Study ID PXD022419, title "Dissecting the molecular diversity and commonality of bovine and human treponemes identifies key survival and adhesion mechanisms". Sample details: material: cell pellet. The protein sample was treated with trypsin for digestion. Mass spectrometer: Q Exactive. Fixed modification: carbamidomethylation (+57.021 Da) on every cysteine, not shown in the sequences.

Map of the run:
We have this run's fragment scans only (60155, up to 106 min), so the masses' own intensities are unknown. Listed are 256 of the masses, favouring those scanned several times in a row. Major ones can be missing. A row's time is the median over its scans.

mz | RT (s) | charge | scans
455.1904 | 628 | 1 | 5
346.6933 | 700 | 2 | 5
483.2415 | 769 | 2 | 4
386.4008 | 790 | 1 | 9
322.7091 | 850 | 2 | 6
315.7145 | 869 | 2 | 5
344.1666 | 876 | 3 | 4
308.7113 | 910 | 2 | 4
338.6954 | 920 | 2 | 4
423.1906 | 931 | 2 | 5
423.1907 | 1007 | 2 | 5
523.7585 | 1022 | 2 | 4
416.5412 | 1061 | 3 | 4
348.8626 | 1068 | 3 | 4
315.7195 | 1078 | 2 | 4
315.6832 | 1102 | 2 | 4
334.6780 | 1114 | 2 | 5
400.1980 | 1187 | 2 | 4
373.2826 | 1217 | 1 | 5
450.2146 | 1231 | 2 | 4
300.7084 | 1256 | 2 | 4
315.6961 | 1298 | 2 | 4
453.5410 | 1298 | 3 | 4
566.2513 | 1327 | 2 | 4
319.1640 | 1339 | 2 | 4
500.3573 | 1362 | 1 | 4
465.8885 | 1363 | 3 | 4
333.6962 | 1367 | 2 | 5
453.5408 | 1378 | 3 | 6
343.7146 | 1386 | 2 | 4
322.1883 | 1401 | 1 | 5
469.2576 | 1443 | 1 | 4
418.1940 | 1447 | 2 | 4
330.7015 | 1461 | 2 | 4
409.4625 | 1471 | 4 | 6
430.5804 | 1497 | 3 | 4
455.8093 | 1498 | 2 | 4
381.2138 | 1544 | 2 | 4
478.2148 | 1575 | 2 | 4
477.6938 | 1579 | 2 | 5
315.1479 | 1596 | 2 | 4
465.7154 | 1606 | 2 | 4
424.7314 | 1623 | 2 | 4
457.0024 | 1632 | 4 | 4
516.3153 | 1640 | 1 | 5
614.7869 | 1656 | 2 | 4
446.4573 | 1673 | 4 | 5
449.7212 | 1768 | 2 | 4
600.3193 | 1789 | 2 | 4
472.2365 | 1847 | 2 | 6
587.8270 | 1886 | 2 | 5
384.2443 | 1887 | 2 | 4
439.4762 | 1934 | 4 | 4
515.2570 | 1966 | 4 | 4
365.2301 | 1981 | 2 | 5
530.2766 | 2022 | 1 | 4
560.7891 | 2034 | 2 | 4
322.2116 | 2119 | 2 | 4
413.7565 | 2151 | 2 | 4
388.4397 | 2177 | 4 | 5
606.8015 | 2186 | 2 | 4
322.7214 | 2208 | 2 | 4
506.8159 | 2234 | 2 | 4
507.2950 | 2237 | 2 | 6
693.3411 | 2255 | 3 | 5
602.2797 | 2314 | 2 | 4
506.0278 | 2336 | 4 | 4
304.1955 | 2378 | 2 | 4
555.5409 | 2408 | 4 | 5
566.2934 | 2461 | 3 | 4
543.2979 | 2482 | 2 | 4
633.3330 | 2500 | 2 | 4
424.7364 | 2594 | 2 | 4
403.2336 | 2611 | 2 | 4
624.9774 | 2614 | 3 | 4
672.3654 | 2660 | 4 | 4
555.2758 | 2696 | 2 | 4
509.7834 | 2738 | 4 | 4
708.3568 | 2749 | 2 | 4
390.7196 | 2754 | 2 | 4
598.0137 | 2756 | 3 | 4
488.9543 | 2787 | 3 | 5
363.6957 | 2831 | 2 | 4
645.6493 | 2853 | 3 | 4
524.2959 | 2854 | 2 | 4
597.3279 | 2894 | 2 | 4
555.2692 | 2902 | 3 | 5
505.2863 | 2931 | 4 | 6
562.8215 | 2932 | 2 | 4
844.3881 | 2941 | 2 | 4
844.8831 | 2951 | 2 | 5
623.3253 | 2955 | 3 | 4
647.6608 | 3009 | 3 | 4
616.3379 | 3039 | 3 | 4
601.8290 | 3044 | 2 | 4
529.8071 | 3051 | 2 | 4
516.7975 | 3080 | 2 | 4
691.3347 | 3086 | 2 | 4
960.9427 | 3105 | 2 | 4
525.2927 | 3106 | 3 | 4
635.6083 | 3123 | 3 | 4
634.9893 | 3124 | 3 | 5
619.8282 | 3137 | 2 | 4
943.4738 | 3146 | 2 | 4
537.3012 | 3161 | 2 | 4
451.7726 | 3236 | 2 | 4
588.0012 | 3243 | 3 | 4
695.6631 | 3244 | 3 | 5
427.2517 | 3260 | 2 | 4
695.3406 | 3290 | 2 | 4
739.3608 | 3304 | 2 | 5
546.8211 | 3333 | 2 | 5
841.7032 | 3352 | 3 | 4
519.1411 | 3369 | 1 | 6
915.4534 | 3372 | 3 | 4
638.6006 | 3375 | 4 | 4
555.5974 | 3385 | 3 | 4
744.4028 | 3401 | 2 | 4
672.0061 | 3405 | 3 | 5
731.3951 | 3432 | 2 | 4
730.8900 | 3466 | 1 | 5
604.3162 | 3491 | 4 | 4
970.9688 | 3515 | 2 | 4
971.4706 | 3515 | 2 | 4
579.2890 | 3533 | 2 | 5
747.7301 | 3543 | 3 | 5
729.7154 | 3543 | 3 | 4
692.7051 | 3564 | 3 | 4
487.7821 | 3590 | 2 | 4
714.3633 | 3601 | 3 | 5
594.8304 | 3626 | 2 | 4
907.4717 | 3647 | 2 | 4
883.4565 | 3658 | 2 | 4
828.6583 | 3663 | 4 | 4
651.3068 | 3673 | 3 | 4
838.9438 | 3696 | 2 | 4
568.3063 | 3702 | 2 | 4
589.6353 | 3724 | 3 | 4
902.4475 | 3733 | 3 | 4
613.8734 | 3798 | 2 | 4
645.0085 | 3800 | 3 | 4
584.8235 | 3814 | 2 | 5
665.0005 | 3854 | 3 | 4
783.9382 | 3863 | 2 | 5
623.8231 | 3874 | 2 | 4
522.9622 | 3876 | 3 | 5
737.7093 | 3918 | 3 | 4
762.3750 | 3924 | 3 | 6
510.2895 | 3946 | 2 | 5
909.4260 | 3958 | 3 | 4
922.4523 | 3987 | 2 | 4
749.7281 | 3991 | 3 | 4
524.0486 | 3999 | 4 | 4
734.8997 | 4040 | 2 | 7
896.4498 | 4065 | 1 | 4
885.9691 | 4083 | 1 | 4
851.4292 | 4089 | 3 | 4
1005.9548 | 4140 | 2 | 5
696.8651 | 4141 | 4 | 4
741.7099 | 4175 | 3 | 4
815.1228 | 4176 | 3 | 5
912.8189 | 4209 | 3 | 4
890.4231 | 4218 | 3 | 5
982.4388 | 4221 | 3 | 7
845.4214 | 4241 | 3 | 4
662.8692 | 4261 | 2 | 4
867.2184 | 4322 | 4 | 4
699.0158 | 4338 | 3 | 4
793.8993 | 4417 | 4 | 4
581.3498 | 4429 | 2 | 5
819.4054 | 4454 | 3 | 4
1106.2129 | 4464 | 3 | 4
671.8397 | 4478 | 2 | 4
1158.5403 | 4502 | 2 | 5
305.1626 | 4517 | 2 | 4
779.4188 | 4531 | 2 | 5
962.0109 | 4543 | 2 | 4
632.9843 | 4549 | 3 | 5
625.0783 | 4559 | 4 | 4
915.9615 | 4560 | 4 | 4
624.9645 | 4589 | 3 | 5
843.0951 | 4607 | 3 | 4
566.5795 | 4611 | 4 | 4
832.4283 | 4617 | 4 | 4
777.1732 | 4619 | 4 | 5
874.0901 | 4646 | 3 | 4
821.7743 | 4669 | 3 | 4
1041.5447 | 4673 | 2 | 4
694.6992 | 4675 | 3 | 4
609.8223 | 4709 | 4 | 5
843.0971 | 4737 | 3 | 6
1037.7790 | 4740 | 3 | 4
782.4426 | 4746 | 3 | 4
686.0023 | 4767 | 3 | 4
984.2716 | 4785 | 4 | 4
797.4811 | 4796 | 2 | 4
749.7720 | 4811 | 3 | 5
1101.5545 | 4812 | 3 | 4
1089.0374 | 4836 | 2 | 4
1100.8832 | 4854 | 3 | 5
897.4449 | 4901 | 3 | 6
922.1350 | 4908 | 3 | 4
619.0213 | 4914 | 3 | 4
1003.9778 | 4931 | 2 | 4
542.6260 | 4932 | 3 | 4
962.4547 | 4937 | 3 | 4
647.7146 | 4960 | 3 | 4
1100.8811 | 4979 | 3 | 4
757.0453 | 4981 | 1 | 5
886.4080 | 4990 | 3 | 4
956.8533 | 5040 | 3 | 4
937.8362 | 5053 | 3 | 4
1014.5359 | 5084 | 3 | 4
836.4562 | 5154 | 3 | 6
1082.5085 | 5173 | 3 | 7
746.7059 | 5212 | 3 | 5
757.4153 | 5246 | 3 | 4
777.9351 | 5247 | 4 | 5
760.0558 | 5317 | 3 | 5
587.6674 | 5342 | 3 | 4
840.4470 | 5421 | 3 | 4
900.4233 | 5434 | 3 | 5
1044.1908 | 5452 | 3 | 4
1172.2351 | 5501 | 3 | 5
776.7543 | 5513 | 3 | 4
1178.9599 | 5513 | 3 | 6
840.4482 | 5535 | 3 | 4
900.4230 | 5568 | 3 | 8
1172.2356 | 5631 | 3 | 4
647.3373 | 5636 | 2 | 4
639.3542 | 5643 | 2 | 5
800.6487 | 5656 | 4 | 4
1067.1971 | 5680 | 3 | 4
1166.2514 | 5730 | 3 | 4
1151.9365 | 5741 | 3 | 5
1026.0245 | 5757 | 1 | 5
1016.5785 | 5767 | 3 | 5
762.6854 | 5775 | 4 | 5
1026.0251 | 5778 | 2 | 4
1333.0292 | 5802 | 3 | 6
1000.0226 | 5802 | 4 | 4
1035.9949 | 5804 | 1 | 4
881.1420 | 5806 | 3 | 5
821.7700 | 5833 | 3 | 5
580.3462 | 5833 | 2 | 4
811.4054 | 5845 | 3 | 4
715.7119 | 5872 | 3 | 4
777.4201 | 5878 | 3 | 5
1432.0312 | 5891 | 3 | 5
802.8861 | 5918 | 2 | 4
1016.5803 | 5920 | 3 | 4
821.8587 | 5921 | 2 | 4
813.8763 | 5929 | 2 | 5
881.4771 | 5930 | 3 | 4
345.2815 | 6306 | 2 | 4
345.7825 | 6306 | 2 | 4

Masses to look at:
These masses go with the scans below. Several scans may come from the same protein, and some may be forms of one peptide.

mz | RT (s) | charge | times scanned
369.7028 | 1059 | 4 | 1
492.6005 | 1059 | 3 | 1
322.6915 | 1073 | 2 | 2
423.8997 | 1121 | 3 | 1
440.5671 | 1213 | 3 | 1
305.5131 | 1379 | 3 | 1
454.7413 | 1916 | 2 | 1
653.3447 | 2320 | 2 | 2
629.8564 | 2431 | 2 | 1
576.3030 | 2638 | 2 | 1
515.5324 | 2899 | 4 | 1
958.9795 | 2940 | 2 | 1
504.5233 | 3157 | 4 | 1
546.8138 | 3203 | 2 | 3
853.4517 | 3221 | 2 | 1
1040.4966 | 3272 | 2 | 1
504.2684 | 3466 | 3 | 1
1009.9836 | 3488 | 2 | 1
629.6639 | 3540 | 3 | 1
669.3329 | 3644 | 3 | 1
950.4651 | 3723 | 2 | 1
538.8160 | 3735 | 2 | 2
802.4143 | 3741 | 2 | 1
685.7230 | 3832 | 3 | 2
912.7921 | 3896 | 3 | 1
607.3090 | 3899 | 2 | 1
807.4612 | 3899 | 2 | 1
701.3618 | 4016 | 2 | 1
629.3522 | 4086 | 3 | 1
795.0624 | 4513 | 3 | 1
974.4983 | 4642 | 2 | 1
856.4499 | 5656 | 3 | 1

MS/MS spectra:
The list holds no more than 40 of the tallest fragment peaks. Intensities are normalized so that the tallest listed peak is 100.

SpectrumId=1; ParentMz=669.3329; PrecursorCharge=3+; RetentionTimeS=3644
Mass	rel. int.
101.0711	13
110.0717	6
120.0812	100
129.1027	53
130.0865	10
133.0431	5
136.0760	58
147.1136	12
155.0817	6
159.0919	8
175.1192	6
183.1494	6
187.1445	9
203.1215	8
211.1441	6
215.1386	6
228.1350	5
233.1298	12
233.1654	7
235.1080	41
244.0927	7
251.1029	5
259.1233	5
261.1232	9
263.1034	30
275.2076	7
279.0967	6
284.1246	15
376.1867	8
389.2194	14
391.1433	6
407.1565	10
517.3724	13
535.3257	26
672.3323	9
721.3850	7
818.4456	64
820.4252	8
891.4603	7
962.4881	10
Sequence: YDQLFCTFLPGEPYKK
ID confidence: probable
Labelled peaks: 101.07 [imm. Q], 120.08 [imm. F], 129.10 [y(1)-H2O], 130.09 [y(1)-NH3], 133.04 [imm. C(cam)], 136.08 [imm. Y], 147.11 [y(1)], 155.08 [internal PG], 183.15 [internal LP-CO], 211.14 [internal LP], 233.13 [internal PY-CO], 244.09 [internal DQ], 251.10 [a(2)], 261.12 [internal PY], 275.21 [y(2)], 279.10 [b(2)], 284.12 [internal PGE], 389.22 [internal QLF], 407.16 [b(3)], 535.33 [y(4)], 672.33 [internal PGEPYK], 721.39 [y(6)], 818.45 [y(7)]

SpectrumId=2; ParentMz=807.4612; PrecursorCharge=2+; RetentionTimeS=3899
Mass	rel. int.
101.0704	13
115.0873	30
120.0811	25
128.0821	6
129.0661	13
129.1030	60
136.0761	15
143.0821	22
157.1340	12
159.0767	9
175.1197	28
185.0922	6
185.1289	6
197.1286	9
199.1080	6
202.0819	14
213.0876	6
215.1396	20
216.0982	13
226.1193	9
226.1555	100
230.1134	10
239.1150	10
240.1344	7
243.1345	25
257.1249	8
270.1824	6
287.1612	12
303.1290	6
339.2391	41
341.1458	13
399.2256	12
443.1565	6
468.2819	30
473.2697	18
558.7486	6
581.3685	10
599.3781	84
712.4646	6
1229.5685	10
Sequence: AASNTGSLVTLPKLEI
ID confidence: probable
Labelled peaks: 115.09 [a(2)], 143.08 [b(2)], 230.11 [b(3)], 243.13 [y(2)-H2O], 303.13 [internal SNT], 339.24 [internal LPK], 468.28 [internal PKLE], 581.37 [y(5)-H2O], 599.38 [y(5)], 712.46 [y(6)]

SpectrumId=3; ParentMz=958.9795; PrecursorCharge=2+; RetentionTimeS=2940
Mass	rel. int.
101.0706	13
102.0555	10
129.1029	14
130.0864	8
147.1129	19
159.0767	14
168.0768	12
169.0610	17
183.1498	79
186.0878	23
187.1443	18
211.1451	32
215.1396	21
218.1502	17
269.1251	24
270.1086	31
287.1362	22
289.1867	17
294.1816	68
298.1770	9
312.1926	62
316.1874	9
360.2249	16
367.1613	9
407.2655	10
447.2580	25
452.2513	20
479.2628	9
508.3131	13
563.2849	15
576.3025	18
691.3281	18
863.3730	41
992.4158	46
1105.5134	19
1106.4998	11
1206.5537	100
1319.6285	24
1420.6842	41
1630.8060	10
Sequence: QGTPITITIEGDDESAAAK
ID confidence: secure
Labelled peaks: 101.07 [a(1)], 102.06 [imm. E], 129.10 [y(1)-H2O], 130.09 [y(1)-NH3], 147.11 [y(1)], 159.08 [internal GT], 168.08 [b(2)-H2O], 169.06 [b(2)-NH3], 183.15 [internal PI-CO], 186.09 [b(2)], 187.14 [internal IT-CO], 211.15 [internal PI], 215.14 [internal IT], 218.15 [y(2)], 269.13 [b(3)-H2O], 270.11 [b(3)-NH3], 287.14 [b(3)], 289.19 [y(3)], 294.18 [internal TPI-H2O], 298.18 [internal TIT-H2O], 312.19 [internal TPI], 316.19 [internal TIT], 360.22 [y(4)], 367.16 [b(4)-NH3], 447.26 [y(5)], 479.26 [b(5)-H2O], 576.30 [y(6)], 691.33 [y(7)], 863.37 [y(9)], 992.42 [y(10)], 1105.51 [y(11)], 1206.55 [y(12)], 1319.63 [y(13)], 1420.68 [y(14)], 1630.81 [y(16)]

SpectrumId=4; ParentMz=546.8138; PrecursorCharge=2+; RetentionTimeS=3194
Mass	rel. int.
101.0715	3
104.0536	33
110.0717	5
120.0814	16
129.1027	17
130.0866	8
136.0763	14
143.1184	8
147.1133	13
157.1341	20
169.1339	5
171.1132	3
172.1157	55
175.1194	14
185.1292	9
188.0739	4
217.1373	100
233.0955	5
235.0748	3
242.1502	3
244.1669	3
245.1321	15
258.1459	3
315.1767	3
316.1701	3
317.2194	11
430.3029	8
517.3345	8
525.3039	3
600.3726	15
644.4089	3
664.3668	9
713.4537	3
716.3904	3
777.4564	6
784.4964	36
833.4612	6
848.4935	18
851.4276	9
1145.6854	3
Sequence: MIAIM[+15.9949]SLGIK
ID confidence: secure
Labelled peaks: 104.05 [imm. M], 129.10 [y(1)-H2O], 130.09 [y(1)-NH3], 143.12 [internal LG-CO], 147.11 [y(1)], 157.13 [internal IA-CO], 171.11 [internal LG], 185.13 [internal IA], 217.14 [a(2)], 235.07 [internal M[+15.9949]S], 245.13 [b(2)], 258.15 [internal SLG], 316.17 [b(3)], 317.22 [y(3)], 430.30 [y(4)], 517.33 [y(5)], 600.37 [y(6)-CH4SO], 664.37 [y(6)], 713.45 [y(7)-CH4SO], 777.46 [y(7)], 784.50 [y(8)-CH4SO], 848.49 [y(8)]

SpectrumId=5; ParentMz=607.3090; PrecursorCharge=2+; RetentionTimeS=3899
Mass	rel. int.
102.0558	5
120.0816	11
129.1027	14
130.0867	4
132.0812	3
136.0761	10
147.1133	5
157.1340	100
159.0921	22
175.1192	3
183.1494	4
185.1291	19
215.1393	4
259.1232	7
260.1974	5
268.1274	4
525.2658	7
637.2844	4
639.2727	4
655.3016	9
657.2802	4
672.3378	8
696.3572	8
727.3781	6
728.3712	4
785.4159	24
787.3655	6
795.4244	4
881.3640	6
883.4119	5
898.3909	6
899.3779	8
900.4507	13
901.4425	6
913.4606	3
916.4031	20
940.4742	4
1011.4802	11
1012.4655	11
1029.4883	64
Sequence: AIEDFLKENL with a sodium ion in place of a proton (+21.982 Da) (unlocalised)
ID confidence: uncertain
Labelled peaks: 102.06 [imm. E], 120.08 [imm. F], 157.13 [a(2)], 185.13 [b(2)], 525.27 [y(4)], 785.42 [y(6)], 883.41 [y(7)-NH3], 900.45 [y(7)], 1011.48 [y(8)-H2O], 1012.47 [y(8)-NH3], 1029.49 [y(8)]

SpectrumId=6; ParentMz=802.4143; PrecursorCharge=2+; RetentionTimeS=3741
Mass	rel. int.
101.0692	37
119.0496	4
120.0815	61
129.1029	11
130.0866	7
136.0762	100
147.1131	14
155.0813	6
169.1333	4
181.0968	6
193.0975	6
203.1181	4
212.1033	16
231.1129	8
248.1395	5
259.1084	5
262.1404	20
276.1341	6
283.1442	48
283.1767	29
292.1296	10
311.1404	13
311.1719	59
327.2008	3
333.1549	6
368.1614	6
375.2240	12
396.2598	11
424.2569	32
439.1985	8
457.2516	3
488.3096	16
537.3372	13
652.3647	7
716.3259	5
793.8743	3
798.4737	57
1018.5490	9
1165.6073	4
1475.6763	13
Sequence: FYQFGYPGGVIIDK
ID confidence: secure
Labelled peaks: 120.08 [imm. F], 129.10 [y(1)-H2O], 130.09 [y(1)-NH3], 136.08 [imm. Y], 147.11 [y(1)], 155.08 [internal PG], 212.10 [internal PGG], 248.14 [internal QF-CO], 262.14 [y(2)], 276.13 [internal QF], 283.14 [a(2)], 292.13 [internal YQ], 311.14 [b(2)], 311.17 [internal PGGV], 327.20 [internal GGVI], 333.15 [internal QFG], 368.16 [internal FGY], 375.22 [y(3)], 424.26 [internal PGGVI], 439.20 [b(3)], 488.31 [y(4)], 537.34 [internal PGGVII], 798.47 [y(8)]

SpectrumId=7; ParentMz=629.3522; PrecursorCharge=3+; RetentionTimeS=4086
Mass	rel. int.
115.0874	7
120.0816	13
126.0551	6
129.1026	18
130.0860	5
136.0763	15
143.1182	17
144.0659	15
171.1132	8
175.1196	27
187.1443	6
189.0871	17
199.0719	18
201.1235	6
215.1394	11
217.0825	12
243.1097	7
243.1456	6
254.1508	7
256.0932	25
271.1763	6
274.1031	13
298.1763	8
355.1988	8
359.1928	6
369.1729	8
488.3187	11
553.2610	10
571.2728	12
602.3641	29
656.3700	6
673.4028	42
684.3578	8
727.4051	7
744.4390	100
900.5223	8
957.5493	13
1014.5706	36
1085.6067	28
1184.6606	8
Sequence: DTGLTTIVAGGGVAANSLLR
ID confidence: secure
Labelled peaks: 143.12 [internal GL-CO], 171.11 [internal GL], 175.12 [y(1)], 187.14 [internal LT-CO], 189.09 [a(2)], 199.07 [b(2)-H2O], 201.12 [internal SL], 215.14 [internal LT], 217.08 [b(2)], 243.11 [internal AGGG], 256.09 [b(3)-H2O], 271.18 [y(2)-NH3], 274.10 [b(3)], 369.17 [b(4)-H2O], 488.32 [y(4)], 571.27 [b(6)-H2O], 602.36 [y(5)], 656.37 [y(6)-NH3], 673.40 [y(6)], 684.36 [b(7)-H2O], 727.41 [y(7)-NH3], 744.44 [y(7)], 900.52 [y(9)], 957.55 [y(10)], 1014.57 [y(11)], 1085.61 [y(12)]

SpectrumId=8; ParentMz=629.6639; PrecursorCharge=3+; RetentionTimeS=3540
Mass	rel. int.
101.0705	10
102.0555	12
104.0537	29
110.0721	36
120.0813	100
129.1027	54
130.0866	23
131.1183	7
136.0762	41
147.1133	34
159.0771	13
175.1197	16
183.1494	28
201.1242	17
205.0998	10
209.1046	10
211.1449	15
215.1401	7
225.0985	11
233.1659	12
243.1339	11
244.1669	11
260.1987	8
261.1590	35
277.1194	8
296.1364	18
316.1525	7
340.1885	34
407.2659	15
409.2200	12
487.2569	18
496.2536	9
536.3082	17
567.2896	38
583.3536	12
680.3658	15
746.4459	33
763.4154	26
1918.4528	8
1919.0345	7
Sequence: SAISHAITMNDPIEFIK
ID confidence: secure
Labelled peaks: 102.06 [imm. E], 104.05 [imm. M], 110.07 [imm. H], 120.08 [imm. F], 129.10 [y(1)-H2O], 130.09 [y(1)-NH3], 147.11 [y(1)], 159.08 [b(2)], 183.15 [internal PI-CO], 201.12 [internal IS], 209.10 [internal HA], 211.14 [internal PI], 215.14 [internal IT], 225.10 [internal SH], 233.17 [internal FI-CO], 243.13 [internal IE], 244.17 [a(3)], 260.20 [y(2)], 261.16 [internal FI], 277.12 [internal EF], 296.14 [internal SHA], 340.19 [internal PIE], 407.27 [y(3)], 409.22 [internal AISH], 487.26 [internal PIEF], 496.25 [b(5)], 536.31 [y(4)], 567.29 [b(6)], 680.37 [b(7)], 746.45 [y(6)], 763.42 [b(8)-H2O]

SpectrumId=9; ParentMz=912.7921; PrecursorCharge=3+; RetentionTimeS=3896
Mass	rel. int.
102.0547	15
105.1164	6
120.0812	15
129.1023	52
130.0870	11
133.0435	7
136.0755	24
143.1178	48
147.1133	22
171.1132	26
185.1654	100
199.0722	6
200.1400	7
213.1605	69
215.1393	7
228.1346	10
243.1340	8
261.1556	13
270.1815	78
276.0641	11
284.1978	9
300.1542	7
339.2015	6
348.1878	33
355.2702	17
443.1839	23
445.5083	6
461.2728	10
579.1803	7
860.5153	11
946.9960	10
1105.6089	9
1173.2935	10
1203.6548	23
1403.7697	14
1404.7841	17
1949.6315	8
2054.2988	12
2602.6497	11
Sequence: VLGIESSCDETAASIVEDGKTILSNK
ID confidence: probable
Labelled peaks: 102.05 [imm. E], 129.10 [y(1)-H2O], 130.09 [y(1)-NH3], 133.04 [imm. C(cam)], 143.12 [internal LG-CO], 147.11 [y(1)], 171.11 [internal LG], 185.17 [a(2)], 213.16 [b(2)], 215.14 [internal TI], 243.13 [internal IE], 261.16 [y(2)], 270.18 [b(3)], 276.06 [internal CD], 284.20 [internal LGI], 300.15 [internal GIE], 348.19 [y(3)], 461.27 [y(4)], 860.52 [y(8)], 1203.65 [y(11)], 1403.77 [y(13)], 1404.78 [y(13) isotope]

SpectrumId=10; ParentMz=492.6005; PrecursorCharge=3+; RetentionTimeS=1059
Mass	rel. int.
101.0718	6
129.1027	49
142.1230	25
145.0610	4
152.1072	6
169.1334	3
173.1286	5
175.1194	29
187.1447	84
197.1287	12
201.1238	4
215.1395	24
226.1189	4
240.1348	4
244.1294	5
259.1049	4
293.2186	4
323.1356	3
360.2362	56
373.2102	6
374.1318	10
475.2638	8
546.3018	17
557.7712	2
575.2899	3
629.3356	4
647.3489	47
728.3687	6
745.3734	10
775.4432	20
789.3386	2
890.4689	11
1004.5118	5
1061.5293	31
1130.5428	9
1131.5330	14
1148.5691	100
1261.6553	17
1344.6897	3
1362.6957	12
Sequence: ITISGNDKTADGKR
ID confidence: secure
Labelled peaks: 145.06 [internal SG], 173.13 [internal IS-CO], 175.12 [y(1)], 187.14 [a(2)], 197.13 [b(2)-H2O], 201.12 [internal IS], 215.14 [b(2)], 244.13 [internal DK], 259.10 [internal SGN], 360.24 [y(3)], 374.13 [internal SGND], 475.26 [y(4)], 546.30 [y(5)], 629.34 [y(6)-H2O], 647.35 [y(6)], 775.44 [y(7)], 890.47 [y(8)], 1004.51 [y(9)], 1061.53 [y(10)], 1131.53 [y(11)-NH3], 1148.57 [y(11)], 1261.66 [y(12)], 1344.69 [y(13)-H2O], 1362.70 [y(13)]

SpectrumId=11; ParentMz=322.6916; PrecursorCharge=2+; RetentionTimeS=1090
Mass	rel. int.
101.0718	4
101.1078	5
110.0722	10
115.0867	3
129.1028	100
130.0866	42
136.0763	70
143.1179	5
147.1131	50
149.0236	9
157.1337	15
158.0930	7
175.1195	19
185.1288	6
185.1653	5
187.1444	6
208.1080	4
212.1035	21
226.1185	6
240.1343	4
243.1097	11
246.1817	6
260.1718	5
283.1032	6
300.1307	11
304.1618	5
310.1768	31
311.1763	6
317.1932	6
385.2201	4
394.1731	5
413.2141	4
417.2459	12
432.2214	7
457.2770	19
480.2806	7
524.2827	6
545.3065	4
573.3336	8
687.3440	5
Sequence: GGLGNVK
ID confidence: favoured
Labelled peaks: 101.11 [imm. K], 129.10 [y(1)-H2O], 130.09 [y(1)-NH3], 147.11 [y(1)], 246.18 [y(2)], 417.25 [y(4)]

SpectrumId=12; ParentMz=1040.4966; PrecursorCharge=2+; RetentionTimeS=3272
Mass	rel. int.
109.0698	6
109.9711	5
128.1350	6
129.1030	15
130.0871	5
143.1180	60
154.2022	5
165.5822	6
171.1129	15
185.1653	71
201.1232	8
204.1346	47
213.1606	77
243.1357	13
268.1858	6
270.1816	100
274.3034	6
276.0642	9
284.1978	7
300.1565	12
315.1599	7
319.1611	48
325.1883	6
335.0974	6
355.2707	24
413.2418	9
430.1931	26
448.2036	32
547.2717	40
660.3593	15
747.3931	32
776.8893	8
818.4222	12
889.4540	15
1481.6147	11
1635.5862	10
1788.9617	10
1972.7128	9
Relative to scan 9, the neutral mass is about 656.38 Da lighter. Recurring here: that scan's b(2) and b(3). Moved by the same mass: that scan's y(8) to 204.13 (y(2) here), y(11) to 547.27 (y(5) here), y(13) to 747.39 (y(7) here).
Sequence: VLGIESSCDETAASIVEDGK
ID confidence: secure
Labelled peaks: 129.10 [y(1)-H2O], 130.09 [y(1)-NH3], 143.12 [internal LG-CO], 171.11 [internal LG], 185.17 [a(2)], 201.12 [internal SI], 204.13 [y(2)], 213.16 [b(2)], 243.14 [internal IE], 270.18 [b(3)], 276.06 [internal CD], 284.20 [internal LGI], 300.16 [internal GIE], 319.16 [y(3)], 413.24 [internal LGIE], 430.19 [y(4)-H2O], 448.20 [y(4)], 547.27 [y(5)], 660.36 [y(6)], 747.39 [y(7)], 818.42 [y(8)], 889.45 [y(9)], 1481.61 [y(14)]

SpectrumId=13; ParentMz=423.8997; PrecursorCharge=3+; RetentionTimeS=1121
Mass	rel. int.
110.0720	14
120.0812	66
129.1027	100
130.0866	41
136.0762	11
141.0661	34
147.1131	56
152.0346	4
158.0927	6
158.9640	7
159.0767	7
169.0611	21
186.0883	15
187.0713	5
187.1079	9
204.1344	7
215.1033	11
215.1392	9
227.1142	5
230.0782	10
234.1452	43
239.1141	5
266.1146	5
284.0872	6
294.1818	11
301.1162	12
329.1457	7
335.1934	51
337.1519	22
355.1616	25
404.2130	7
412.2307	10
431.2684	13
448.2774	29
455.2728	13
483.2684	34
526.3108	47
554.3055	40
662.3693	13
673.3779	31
Sequence: SKGEIITHAEGK
ID confidence: probable
Labelled peaks: 110.07 [imm. H], 129.10 [y(1)-H2O], 130.09 [y(1)-NH3], 147.11 [y(1)], 187.11 [y(2)-NH3], 204.13 [y(2)], 404.21 [y(4)]
Another precursor seems to contribute: ANDVITSK/2 at m/z 424.23, with 186.09 [b(2)], 234.15 [y(2)], 301.12 [b(3)], 335.19 [y(3)], 448.28 [y(4)], 662.37 [y(6)]

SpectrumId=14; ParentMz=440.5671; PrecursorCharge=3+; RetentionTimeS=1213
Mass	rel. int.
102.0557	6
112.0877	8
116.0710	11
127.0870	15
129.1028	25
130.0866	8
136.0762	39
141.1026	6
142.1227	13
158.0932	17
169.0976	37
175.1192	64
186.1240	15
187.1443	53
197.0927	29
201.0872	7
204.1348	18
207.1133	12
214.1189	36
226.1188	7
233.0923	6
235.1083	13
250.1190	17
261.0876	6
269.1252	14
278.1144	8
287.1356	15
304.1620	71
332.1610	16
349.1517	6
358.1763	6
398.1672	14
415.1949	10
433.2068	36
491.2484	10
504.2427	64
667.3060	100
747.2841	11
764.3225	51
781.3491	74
Sequence: ITISGNDKTADGK
ID confidence: uncertain
Labelled peaks: 129.10 [y(1)-H2O], 130.09 [y(1)-NH3], 186.12 [y(2)-H2O], 187.14 [a(2)], 204.13 [y(2)], 491.25 [y(5)]
Another precursor seems to contribute: VNYAEER/2 at m/z 440.71, with 175.12 [y(1)], 214.12 [b(2)], 304.16 [y(2)], 433.21 [y(3)], 504.24 [y(4)], 667.31 [y(5)], 781.35 [y(6)]

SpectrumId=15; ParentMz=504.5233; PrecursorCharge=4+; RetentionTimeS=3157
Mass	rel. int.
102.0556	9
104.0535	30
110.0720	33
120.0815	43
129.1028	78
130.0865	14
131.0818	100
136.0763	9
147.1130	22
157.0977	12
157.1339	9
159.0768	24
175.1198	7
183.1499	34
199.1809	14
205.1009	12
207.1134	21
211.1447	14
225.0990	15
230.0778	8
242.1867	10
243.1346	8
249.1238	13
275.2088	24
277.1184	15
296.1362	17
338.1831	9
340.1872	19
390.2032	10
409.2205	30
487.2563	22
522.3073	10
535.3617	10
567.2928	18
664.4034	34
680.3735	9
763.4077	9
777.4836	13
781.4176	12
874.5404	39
Against scan 8, this peptide measures about 128.09 Da heavier. The peaks in common include that scan's b(2), b(6), b(7) and y(1). Moved by the same mass: scan 8's y(3) to 535.36 (y(4) here), y(4) to 664.40 (y(5) here), y(6) to 874.54 (y(7) here).
Sequence: SAISHAITMNDPIEFIKK
ID confidence: secure
Labelled peaks: 102.06 [imm. E], 104.05 [imm. M], 110.07 [imm. H], 120.08 [imm. F], 129.10 [y(1)-H2O], 130.09 [y(1)-NH3], 131.08 [a(2)], 147.11 [y(1)], 159.08 [b(2)], 183.15 [internal PI-CO], 211.14 [internal PI], 225.10 [internal SH], 230.08 [internal ND], 242.19 [internal IK], 243.13 [internal IE], 249.12 [internal EF-CO], 275.21 [y(2)], 277.12 [internal EF], 296.14 [internal SHA], 338.18 [internal ISH], 340.19 [internal PIE], 390.20 [internal IEF], 409.22 [internal AISH], 487.26 [internal PIEF], 535.36 [y(4)], 567.29 [b(6)], 664.40 [y(5)], 680.37 [b(7)], 763.41 [b(8)-H2O], 777.48 [y(6)], 781.42 [b(8)], 874.54 [y(7)]

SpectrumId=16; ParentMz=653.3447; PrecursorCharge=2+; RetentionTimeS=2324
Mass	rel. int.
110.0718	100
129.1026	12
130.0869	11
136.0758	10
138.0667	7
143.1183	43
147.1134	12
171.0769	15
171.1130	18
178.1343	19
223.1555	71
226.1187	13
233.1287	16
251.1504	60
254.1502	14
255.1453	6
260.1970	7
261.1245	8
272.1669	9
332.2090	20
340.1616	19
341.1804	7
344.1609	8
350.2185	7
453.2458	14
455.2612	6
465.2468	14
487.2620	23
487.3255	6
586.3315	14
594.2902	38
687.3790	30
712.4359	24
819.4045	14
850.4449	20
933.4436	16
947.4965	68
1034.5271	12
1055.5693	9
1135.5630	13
Sequence: GITSPYTVGASPR
ID confidence: secure
Labelled peaks: 136.08 [imm. Y], 143.12 [a(2)], 171.11 [b(2)], 254.15 [b(3)-H2O], 255.15 [y(2)-NH3], 272.17 [y(2)], 341.18 [b(4)-H2O], 465.25 [y(9)-H2O++], 487.26 [y(5)], 586.33 [y(6)], 687.38 [y(7)], 850.44 [y(8)], 947.50 [b(10)], 1034.53 [b(11)], 1135.56 [y(11)]

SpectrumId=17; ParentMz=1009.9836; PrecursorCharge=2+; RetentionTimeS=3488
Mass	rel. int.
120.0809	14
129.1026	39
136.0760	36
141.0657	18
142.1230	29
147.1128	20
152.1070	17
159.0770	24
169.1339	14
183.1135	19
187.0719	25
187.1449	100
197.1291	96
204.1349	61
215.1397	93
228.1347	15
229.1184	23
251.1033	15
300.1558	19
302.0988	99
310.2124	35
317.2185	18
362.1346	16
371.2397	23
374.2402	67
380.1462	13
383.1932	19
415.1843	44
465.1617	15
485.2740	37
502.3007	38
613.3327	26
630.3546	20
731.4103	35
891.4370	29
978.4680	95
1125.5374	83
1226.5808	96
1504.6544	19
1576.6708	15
Sequence: unidentified

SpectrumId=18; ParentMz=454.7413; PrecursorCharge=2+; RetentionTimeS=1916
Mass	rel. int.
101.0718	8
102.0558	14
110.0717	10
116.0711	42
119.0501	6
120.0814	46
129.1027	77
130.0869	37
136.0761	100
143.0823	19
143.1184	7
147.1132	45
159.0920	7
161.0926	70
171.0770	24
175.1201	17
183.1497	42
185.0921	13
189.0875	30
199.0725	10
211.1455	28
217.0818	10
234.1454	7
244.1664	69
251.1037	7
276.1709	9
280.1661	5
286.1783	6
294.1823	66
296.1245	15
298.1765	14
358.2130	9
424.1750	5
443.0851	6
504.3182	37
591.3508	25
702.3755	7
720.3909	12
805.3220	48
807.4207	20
Sequence: TSESPIFK
ID confidence: secure
Labelled peaks: 102.06 [imm. E], 120.08 [imm. F], 129.10 [y(1)-H2O], 130.09 [y(1)-NH3], 147.11 [y(1)], 161.09 [a(2)], 171.08 [b(2)-H2O], 183.15 [internal PI-CO], 185.09 [internal SP], 189.09 [b(2)], 199.07 [internal SE-H2O], 211.15 [internal PI], 217.08 [internal SE], 276.17 [y(2)-H2O], 280.17 [internal SPI-H2O], 294.18 [y(2)], 298.18 [internal SPI], 358.21 [internal PIF], 504.32 [y(4)], 591.35 [y(5)], 702.38 [y(6)-H2O], 720.39 [y(6)], 807.42 [y(7)]

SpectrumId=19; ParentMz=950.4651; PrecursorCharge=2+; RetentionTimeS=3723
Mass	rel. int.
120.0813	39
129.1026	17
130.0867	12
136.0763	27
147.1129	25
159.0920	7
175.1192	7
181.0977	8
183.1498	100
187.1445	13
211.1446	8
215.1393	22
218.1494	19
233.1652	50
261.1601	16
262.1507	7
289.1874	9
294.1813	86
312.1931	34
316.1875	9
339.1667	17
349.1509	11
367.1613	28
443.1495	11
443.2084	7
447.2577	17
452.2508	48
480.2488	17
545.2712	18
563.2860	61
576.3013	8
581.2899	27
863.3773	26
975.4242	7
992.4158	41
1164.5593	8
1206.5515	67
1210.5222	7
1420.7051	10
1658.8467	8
Relative to scan 3, the neutral mass is about 17.03 Da lighter. Shared peaks include that scan's y(1), y(2), y(3), y(5), y(6), y(9), y(10) and y(12).
Sequence: [-17.0265]-QGTPITITIEGDDESAAAK
ID confidence: secure
Labelled peaks: 129.10 [y(1)-H2O], 130.09 [y(1)-NH3], 147.11 [y(1)], 218.15 [y(2)], 289.19 [y(3)], 294.18 [internal TPI-H2O], 312.19 [internal TPI], 316.19 [internal TIT], 339.17 [a(4)], 349.15 [b(4)-H2O], 367.16 [b(4)], 447.26 [y(5)], 452.25 [a(5)], 480.25 [b(5)], 563.29 [b(6)-H2O], 576.30 [y(6)], 581.29 [b(6)], 863.38 [y(9)], 992.42 [y(10)], 1206.55 [y(12)]

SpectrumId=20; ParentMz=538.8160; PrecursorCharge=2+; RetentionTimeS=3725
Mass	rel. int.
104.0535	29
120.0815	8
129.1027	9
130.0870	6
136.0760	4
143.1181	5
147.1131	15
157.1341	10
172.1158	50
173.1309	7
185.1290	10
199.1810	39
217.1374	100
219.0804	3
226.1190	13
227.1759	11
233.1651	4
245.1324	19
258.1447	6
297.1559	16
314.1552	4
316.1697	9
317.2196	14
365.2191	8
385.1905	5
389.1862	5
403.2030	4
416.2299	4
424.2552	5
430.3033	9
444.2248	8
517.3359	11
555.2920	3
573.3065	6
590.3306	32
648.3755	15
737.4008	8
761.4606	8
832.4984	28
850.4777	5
Against scan 4, the neutral mass is about 16.00 Da lighter. The peaks in common include scan 4's b(2), b(3), y(1), y(3), y(4) and y(5). Shifted by that mass: that scan's y(6) to 648.38, y(7) to 761.46, y(8) to 832.50.
Sequence: MIAIMSLGIK
ID confidence: secure
Labelled peaks: 104.05 [imm. M], 129.10 [y(1)-H2O], 130.09 [y(1)-NH3], 147.11 [y(1)], 157.13 [internal IA-CO], 185.13 [internal IA], 217.14 [a(2)], 219.08 [internal MS], 245.13 [b(2)], 258.14 [internal SLG], 316.17 [b(3)], 317.22 [y(3)], 389.19 [internal MSLG], 403.20 [internal AIMS], 430.30 [y(4)], 517.34 [y(5)], 648.38 [y(6)], 761.46 [y(7)], 832.50 [y(8)]

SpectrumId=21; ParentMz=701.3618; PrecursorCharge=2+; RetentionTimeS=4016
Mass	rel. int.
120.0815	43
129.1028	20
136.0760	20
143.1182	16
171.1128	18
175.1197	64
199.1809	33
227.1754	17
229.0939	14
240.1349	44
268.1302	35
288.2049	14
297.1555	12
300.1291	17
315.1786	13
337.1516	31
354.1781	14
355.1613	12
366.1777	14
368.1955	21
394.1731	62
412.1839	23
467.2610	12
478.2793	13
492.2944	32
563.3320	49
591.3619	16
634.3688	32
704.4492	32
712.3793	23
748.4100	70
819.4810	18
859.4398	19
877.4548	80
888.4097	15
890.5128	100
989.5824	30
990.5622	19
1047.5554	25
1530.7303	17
Sequence: [-17.0265]-QGVSGLENAAGFIR
ID confidence: secure
Labelled peaks: 120.08 [imm. F], 175.12 [y(1)], 240.13 [a(3)], 268.13 [b(3)], 288.20 [y(2)], 337.15 [b(4)-H2O], 355.16 [b(4)], 394.17 [b(5)-H2O], 412.18 [b(5)], 492.29 [y(4)], 563.33 [y(5)], 634.37 [y(6)], 748.41 [y(7)], 859.44 [y(8)-H2O], 877.45 [y(8)], 1047.56 [y(10)]
Another precursor seems to contribute: LGGNAVADIIVFGR/2 at m/z 701.40, with 171.11 [b(2)], 478.28 [y(4)], 591.36 [y(5)], 704.45 [y(6)], 890.51 [y(8)], 989.58 [y(9)]

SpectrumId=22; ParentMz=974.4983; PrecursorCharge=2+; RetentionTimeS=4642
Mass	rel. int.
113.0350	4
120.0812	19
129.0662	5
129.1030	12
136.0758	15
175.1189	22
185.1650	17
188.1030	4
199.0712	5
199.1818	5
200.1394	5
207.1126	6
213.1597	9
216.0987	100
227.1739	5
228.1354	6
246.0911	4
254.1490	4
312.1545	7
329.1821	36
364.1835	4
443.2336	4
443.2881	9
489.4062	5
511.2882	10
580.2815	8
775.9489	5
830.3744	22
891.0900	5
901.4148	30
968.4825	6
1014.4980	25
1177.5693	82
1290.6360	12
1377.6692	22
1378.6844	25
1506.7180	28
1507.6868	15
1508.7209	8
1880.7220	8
Sequence: TNLLESLYIASYGNSFR
ID confidence: secure
Labelled peaks: 120.08 [imm. F], 136.08 [imm. Y], 175.12 [y(1)], 188.10 [a(2)], 199.07 [b(2)-NH3], 199.18 [internal LL-CO], 200.14 [internal NL-CO], 216.10 [b(2)], 227.17 [internal LL], 228.14 [internal NL], 312.15 [b(3)-NH3], 329.18 [b(3)], 364.18 [internal SLY], 580.28 [y(5)], 830.37 [y(7)], 901.41 [y(8)], 1014.50 [y(9)], 1177.57 [y(10)], 1290.64 [y(11)], 1377.67 [y(12)], 1378.68 [y(12) isotope], 1506.72 [y(13)]

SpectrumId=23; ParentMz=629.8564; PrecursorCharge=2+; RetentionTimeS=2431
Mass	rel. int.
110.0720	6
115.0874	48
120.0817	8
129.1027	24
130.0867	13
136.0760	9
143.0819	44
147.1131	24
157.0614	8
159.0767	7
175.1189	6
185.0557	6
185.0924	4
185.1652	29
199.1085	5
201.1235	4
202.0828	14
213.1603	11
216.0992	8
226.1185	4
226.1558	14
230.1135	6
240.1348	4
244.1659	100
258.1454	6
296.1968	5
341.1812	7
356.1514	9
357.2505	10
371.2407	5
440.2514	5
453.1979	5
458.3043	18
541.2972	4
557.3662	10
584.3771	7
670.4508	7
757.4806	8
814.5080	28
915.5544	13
Relative to scan 2, the neutral mass is about 355.21 Da lighter. Shared peaks include scan 2's b(2) and b(3). Shifted by that mass: scan 2's y(5) to 244.17 (y(2) here), y(6) to 357.25 (y(3) here).
Sequence: AASNTGSLVTLPK
ID confidence: secure
Labelled peaks: 115.09 [a(2)], 129.10 [y(1)-H2O], 130.09 [y(1)-NH3], 143.08 [b(2)], 147.11 [y(1)], 159.08 [internal AS], 185.17 [internal LV-CO], 201.12 [internal SL], 202.08 [internal SN], 213.16 [internal LV], 216.10 [internal NT], 226.16 [y(2)-H2O], 230.11 [b(3)], 240.13 [internal GSL-H2O], 244.17 [y(2)], 258.15 [internal GSL], 357.25 [y(3)], 557.37 [y(5)], 670.45 [y(6)], 757.48 [y(7)], 814.51 [y(8)], 915.55 [y(9)]

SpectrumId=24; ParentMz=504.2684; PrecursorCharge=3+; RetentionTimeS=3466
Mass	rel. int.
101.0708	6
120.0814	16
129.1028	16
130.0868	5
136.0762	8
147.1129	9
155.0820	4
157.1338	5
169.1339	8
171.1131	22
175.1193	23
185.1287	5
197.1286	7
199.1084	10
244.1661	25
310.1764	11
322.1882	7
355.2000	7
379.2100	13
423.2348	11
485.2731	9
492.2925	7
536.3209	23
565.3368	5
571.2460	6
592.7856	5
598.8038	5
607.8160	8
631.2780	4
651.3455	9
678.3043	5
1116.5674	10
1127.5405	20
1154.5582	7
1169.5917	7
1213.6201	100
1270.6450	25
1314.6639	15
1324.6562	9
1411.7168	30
Sequence: not identified

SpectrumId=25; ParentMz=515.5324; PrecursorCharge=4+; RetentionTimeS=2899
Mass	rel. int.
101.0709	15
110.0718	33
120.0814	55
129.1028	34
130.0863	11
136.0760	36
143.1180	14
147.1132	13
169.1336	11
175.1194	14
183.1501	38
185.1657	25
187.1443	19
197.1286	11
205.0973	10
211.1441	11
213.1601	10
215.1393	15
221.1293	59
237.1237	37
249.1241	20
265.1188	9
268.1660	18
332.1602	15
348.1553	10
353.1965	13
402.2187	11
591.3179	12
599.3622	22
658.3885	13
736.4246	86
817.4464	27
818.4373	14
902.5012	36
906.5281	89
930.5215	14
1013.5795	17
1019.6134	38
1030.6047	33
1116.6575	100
Sequence: TFTYTITDPIGIHARPAGK
ID confidence: probable
Labelled peaks: 110.07 [imm. H], 120.08 [imm. F], 129.10 [y(1)-H2O], 130.09 [y(1)-NH3], 136.08 [imm. Y], 147.11 [y(1)], 183.15 [internal PI-CO], 187.14 [internal TI-CO], 197.13 [internal TI-H2O], 211.14 [internal PI], 215.14 [internal TI], 221.13 [a(2)], 237.12 [internal TY-CO], 249.12 [b(2)], 265.12 [internal TY], 268.17 [internal PIG], 332.16 [b(3)-H2O], 599.36 [y(6)], 736.42 [y(7)], 906.53 [y(9)], 1019.61 [y(10)], 1116.66 [y(11)]

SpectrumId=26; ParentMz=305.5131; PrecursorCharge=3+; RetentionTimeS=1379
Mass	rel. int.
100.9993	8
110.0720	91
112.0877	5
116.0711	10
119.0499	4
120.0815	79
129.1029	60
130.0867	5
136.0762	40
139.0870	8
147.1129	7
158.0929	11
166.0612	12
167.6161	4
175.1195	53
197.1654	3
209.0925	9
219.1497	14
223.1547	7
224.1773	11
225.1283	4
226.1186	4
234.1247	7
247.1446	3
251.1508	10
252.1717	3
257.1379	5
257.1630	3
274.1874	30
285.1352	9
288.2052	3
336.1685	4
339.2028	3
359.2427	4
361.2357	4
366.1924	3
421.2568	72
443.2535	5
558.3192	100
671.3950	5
Sequence: DKIHFVR
ID confidence: secure
Labelled peaks: 110.07 [imm. H], 112.09 [imm. R-NH3], 120.08 [imm. F], 158.09 [y(1)-NH3], 175.12 [y(1)], 219.15 [internal FV-CO], 223.15 [internal IH-CO], 226.12 [b(2)-H2O], 247.14 [internal FV], 251.15 [internal IH], 257.14 [internal HF-CO], 257.16 [y(2)-NH3], 274.19 [y(2)], 285.14 [internal HF], 339.20 [b(3)-H2O], 421.26 [y(3)], 558.32 [y(4)], 671.40 [y(5)]

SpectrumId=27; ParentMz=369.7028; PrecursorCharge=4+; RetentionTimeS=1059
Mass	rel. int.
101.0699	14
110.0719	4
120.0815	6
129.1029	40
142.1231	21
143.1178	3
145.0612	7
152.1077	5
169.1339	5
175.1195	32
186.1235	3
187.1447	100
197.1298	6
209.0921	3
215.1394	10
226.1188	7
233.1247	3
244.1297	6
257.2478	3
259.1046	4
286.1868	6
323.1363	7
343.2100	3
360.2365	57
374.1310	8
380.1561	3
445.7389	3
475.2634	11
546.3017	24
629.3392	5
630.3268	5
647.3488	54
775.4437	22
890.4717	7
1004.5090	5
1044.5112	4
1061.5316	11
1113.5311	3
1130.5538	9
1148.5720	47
The same neutral mass as scan 10, at another charge and at about the same time. The peaks in common include scan 10's y(4), y(5), y(6), y(7), y(8), y(9), y(10) and y(11).
Sequence: ITISGNDKTADGKR
ID confidence: secure
Labelled peaks: 145.06 [internal SG], 175.12 [y(1)], 186.12 [internal GK], 187.14 [a(2)], 197.13 [b(2)-H2O], 215.14 [b(2)], 244.13 [internal DK], 259.10 [internal SGN], 286.19 [y(2)-NH3], 343.21 [y(3)-NH3], 360.24 [y(3)], 374.13 [internal SGND], 445.74 [y(8)++], 475.26 [y(4)], 546.30 [y(5)], 629.34 [y(6)-H2O], 630.33 [y(6)-NH3], 647.35 [y(6)], 775.44 [y(7)], 890.47 [y(8)], 1004.51 [y(9)], 1044.51 [y(10)-NH3], 1061.53 [y(10)], 1130.55 [y(11)-H2O], 1148.57 [y(11)]

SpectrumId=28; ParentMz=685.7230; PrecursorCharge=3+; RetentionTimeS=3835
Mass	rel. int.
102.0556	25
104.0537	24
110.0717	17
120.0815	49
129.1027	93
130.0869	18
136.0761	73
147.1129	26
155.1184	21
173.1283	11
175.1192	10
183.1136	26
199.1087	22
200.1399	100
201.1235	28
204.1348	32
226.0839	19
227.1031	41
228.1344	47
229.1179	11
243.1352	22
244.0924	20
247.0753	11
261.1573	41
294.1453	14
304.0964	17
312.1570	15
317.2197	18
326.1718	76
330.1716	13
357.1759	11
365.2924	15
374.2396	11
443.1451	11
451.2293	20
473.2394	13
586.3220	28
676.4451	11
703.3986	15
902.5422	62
Sequence: NLSNKPIDLSAPEVFLIGK
ID confidence: probable
Labelled peaks: 102.06 [imm. E], 120.08 [imm. F], 129.10 [y(1)-H2O], 130.09 [y(1)-NH3], 147.11 [y(1)], 200.14 [a(2)], 204.13 [y(2)], 228.13 [b(2)], 317.22 [y(3)], 326.17 [internal PID], 473.24 [internal PEVF], 586.32 [internal PEVFL], 676.45 [y(6)], 902.54 [y(8)]

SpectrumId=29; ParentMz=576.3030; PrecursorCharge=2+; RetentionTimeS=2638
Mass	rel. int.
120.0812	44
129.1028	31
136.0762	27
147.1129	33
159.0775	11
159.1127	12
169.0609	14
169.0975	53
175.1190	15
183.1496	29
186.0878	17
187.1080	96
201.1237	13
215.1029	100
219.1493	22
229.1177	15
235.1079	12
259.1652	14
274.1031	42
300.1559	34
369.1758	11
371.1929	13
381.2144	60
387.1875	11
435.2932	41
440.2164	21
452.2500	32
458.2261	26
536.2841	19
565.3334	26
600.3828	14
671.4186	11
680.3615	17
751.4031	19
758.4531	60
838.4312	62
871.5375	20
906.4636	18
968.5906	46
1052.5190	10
Sequence: VDVSADLAYAK
ID confidence: secure
Labelled peaks: 129.10 [y(1)-H2O], 136.08 [imm. Y], 147.11 [y(1)], 159.08 [internal SA], 187.11 [a(2)], 201.12 [y(2)-NH3], 215.10 [b(2)], 229.12 [internal DL], 235.11 [internal AY], 274.10 [internal SAD], 300.16 [internal ADL], 371.19 [internal ADLA], 381.21 [y(3)], 387.19 [internal SADL], 452.25 [y(4)], 565.33 [y(5)], 680.36 [y(6)], 751.40 [y(7)], 838.43 [y(8)], 1052.52 [y(10)]

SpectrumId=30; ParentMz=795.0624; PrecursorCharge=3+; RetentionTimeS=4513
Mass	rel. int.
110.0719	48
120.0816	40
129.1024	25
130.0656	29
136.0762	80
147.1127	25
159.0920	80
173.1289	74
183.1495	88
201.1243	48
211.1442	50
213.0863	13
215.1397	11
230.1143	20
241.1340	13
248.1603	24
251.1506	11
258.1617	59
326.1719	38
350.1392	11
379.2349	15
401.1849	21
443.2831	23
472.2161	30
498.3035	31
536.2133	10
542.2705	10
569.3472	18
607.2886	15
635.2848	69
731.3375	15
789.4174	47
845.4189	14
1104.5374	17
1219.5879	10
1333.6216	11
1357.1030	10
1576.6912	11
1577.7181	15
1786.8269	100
Sequence: unassigned
Some peaks fit a peptide that may have been co-isolated: WVDAYPIVSIEDPLDQNDWEGYAHITK/4 at m/z 794.38, with 147.11 [y(1)], 248.16 [y(2)], 401.18 [b(3)], 472.22 [b(4)], 498.30 [y(4)], 635.28 [b(5)], 845.42 [b(7)], 1333.62 [y(11)]

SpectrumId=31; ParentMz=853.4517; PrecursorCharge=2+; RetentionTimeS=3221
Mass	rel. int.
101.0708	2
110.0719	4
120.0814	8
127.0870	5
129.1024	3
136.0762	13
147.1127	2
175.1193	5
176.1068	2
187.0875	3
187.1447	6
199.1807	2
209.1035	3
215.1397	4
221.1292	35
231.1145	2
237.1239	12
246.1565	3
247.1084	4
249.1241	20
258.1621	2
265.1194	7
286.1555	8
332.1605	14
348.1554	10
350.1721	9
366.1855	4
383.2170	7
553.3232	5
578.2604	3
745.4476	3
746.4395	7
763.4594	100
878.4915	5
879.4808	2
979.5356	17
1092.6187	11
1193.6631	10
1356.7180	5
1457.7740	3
Relative to scan 25, this peptide measures about 353.21 Da lighter. Recurring here: scan 25's b(2). Moved by the same mass: scan 25's y(6) to 246.16 (y(2) here), y(7) to 383.22 (y(3) here), y(9) to 553.32 (y(5) here), y(11) to 763.46 (y(7) here).
Sequence: TFTYTITDPIGIHAR
ID confidence: secure
Labelled peaks: 110.07 [imm. H], 120.08 [imm. F], 136.08 [imm. Y], 175.12 [y(1)], 187.14 [internal TI-CO], 209.10 [internal HA], 215.14 [internal TI], 221.13 [a(2)], 231.11 [b(2)-H2O], 237.12 [internal TY-CO], 246.16 [y(2)], 247.11 [internal TY-H2O], 249.12 [b(2)], 265.12 [internal TY], 332.16 [b(3)-H2O], 350.17 [b(3)], 366.19 [y(3)-NH3], 383.22 [y(3)], 553.32 [y(5)], 746.44 [y(7)-NH3], 763.46 [y(7)], 878.49 [y(8)], 979.54 [y(9)], 1092.62 [y(10)], 1193.66 [y(11)], 1457.77 [y(13)]

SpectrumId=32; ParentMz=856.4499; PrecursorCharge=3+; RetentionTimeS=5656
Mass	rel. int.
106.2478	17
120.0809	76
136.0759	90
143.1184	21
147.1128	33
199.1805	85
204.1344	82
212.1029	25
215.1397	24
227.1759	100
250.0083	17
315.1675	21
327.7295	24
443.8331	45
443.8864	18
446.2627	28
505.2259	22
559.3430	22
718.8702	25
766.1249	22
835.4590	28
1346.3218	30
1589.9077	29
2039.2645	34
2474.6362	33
Sequence: ILLTNDDGYGSAGIQTLFELLEGK
ID confidence: probable
Labelled peaks: 120.08 [imm. F], 136.08 [imm. Y], 147.11 [y(1)], 199.18 [a(2)], 204.13 [y(2)], 215.14 [internal LT], 227.18 [b(2)], 315.17 [y(3)-H2O], 446.26 [y(4)], 559.34 [y(5)], 835.46 [y(7)]

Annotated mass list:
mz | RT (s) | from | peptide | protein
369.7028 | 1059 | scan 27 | ITISGNDKTADGKR | ptsH
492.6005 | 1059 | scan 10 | ITISGNDKTADGKR | ptsH
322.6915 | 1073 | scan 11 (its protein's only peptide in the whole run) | GGLGNVK (uncertain) | Energy-coupling factor transport system ATP-binding protein (A0A1I3LBG4), if the peptide is right (rests on one peptide)
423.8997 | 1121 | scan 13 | SKGEIITHAEGK | surE
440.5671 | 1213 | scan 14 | ITISGNDKTADGK (uncertain) | ptsH, if the peptide is right
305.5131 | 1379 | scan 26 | DKIHFVR | recF
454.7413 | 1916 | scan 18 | TSESPIFK | surE
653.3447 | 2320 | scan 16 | GITSPYTVGASPR | tsaD
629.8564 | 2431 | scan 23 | AASNTGSLVTLPK | csrA
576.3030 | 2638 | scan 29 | VDVSADLAYAK | rbfA
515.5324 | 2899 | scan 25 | TFTYTITDPIGIHARPAGK | ptsH
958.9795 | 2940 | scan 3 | QGTPITITIEGDDESAAAK | ptsH
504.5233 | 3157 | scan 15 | SAISHAITMNDPIEFIKK | surE
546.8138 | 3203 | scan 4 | MIAIM[+15.9949]SLGIK | ptsH
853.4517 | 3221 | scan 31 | TFTYTITDPIGIHAR | ptsH
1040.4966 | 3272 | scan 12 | VLGIESSCDETAASIVEDGK | tsaD
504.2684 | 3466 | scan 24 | unknown | -
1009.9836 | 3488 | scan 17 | unknown | -
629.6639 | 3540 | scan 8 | SAISHAITMNDPIEFIK | surE
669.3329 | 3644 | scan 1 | YDQLFCTFLPGEPYKK | recF
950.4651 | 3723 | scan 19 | [-17.0265]-QGTPITITIEGDDESAAAK | ptsH
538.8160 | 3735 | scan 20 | MIAIMSLGIK | ptsH
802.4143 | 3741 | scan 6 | FYQFGYPGGVIIDK | tsaD
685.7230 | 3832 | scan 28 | NLSNKPIDLSAPEVFLIGK | recF
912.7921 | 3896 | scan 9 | VLGIESSCDETAASIVEDGKTILSNK | tsaD
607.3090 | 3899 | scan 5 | AIEDFLKENL with a sodium ion in place of a proton (+21.982 Da) (unlocalised) (only a guess) | ptsH, if the peptide is right
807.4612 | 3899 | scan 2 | AASNTGSLVTLPKLEI | csrA
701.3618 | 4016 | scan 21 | [-17.0265]-QGVSGLENAAGFIR | rbfA
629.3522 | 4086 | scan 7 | DTGLTTIVAGGGVAANSLLR | tsaD
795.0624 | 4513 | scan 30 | unknown | -
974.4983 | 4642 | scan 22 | TNLLESLYIASYGNSFR | recF
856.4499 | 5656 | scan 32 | ILLTNDDGYGSAGIQTLFELLEGK | surE

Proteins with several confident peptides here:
- Scans 1, 22, 26 and 28: 4 peptides of DNA replication and repair protein RecF (recF, A0AAE6IR10, Treponema phagedenis). These scans cover residues 13-31, 37-53, 253-259 and 322-337 of its 356 residues.
- Scans 2 and 23: 2 peptides of Translational regulator CsrA (csrA, A0A0B7GY67, Treponema phagedenis). These scans cover residues 57-72 of its 72 residues.
- Scans 3, 4, 10, 19, 20, 25, 27 and 31: 5 peptides of Phosphocarrier protein HPr (ptsH, A0A0B7GXP8, Treponema phagedenis). These scans cover residues 11-29 and 41-83 of its 93 residues. Scans 5 and 14 may belong here too.
- Scans 6, 7, 9, 12 and 16: 5 peptides of tRNA N6-adenosine threonylcarbamoyltransferase (tsaD, A0A0B7GW34, Treponema phagedenis). These scans cover residues 3-28, 171-184, 260-279 and 316-328 of its 342 residues.
- Scans 8, 13, 15, 18 and 32: 5 peptides of 5'-nucleotidase SurE (surE, A0A0B7GWE1, Treponema phagedenis). These scans cover residues 3-26, 39-56, 184-195 and 238-245 of its 246 residues.
- Scans 21 and 29: 2 peptides of Ribosome-binding factor A (rbfA, A0A0B7H1K7, Treponema phagedenis). These scans cover residues 40-50 and 64-77 of its 125 residues.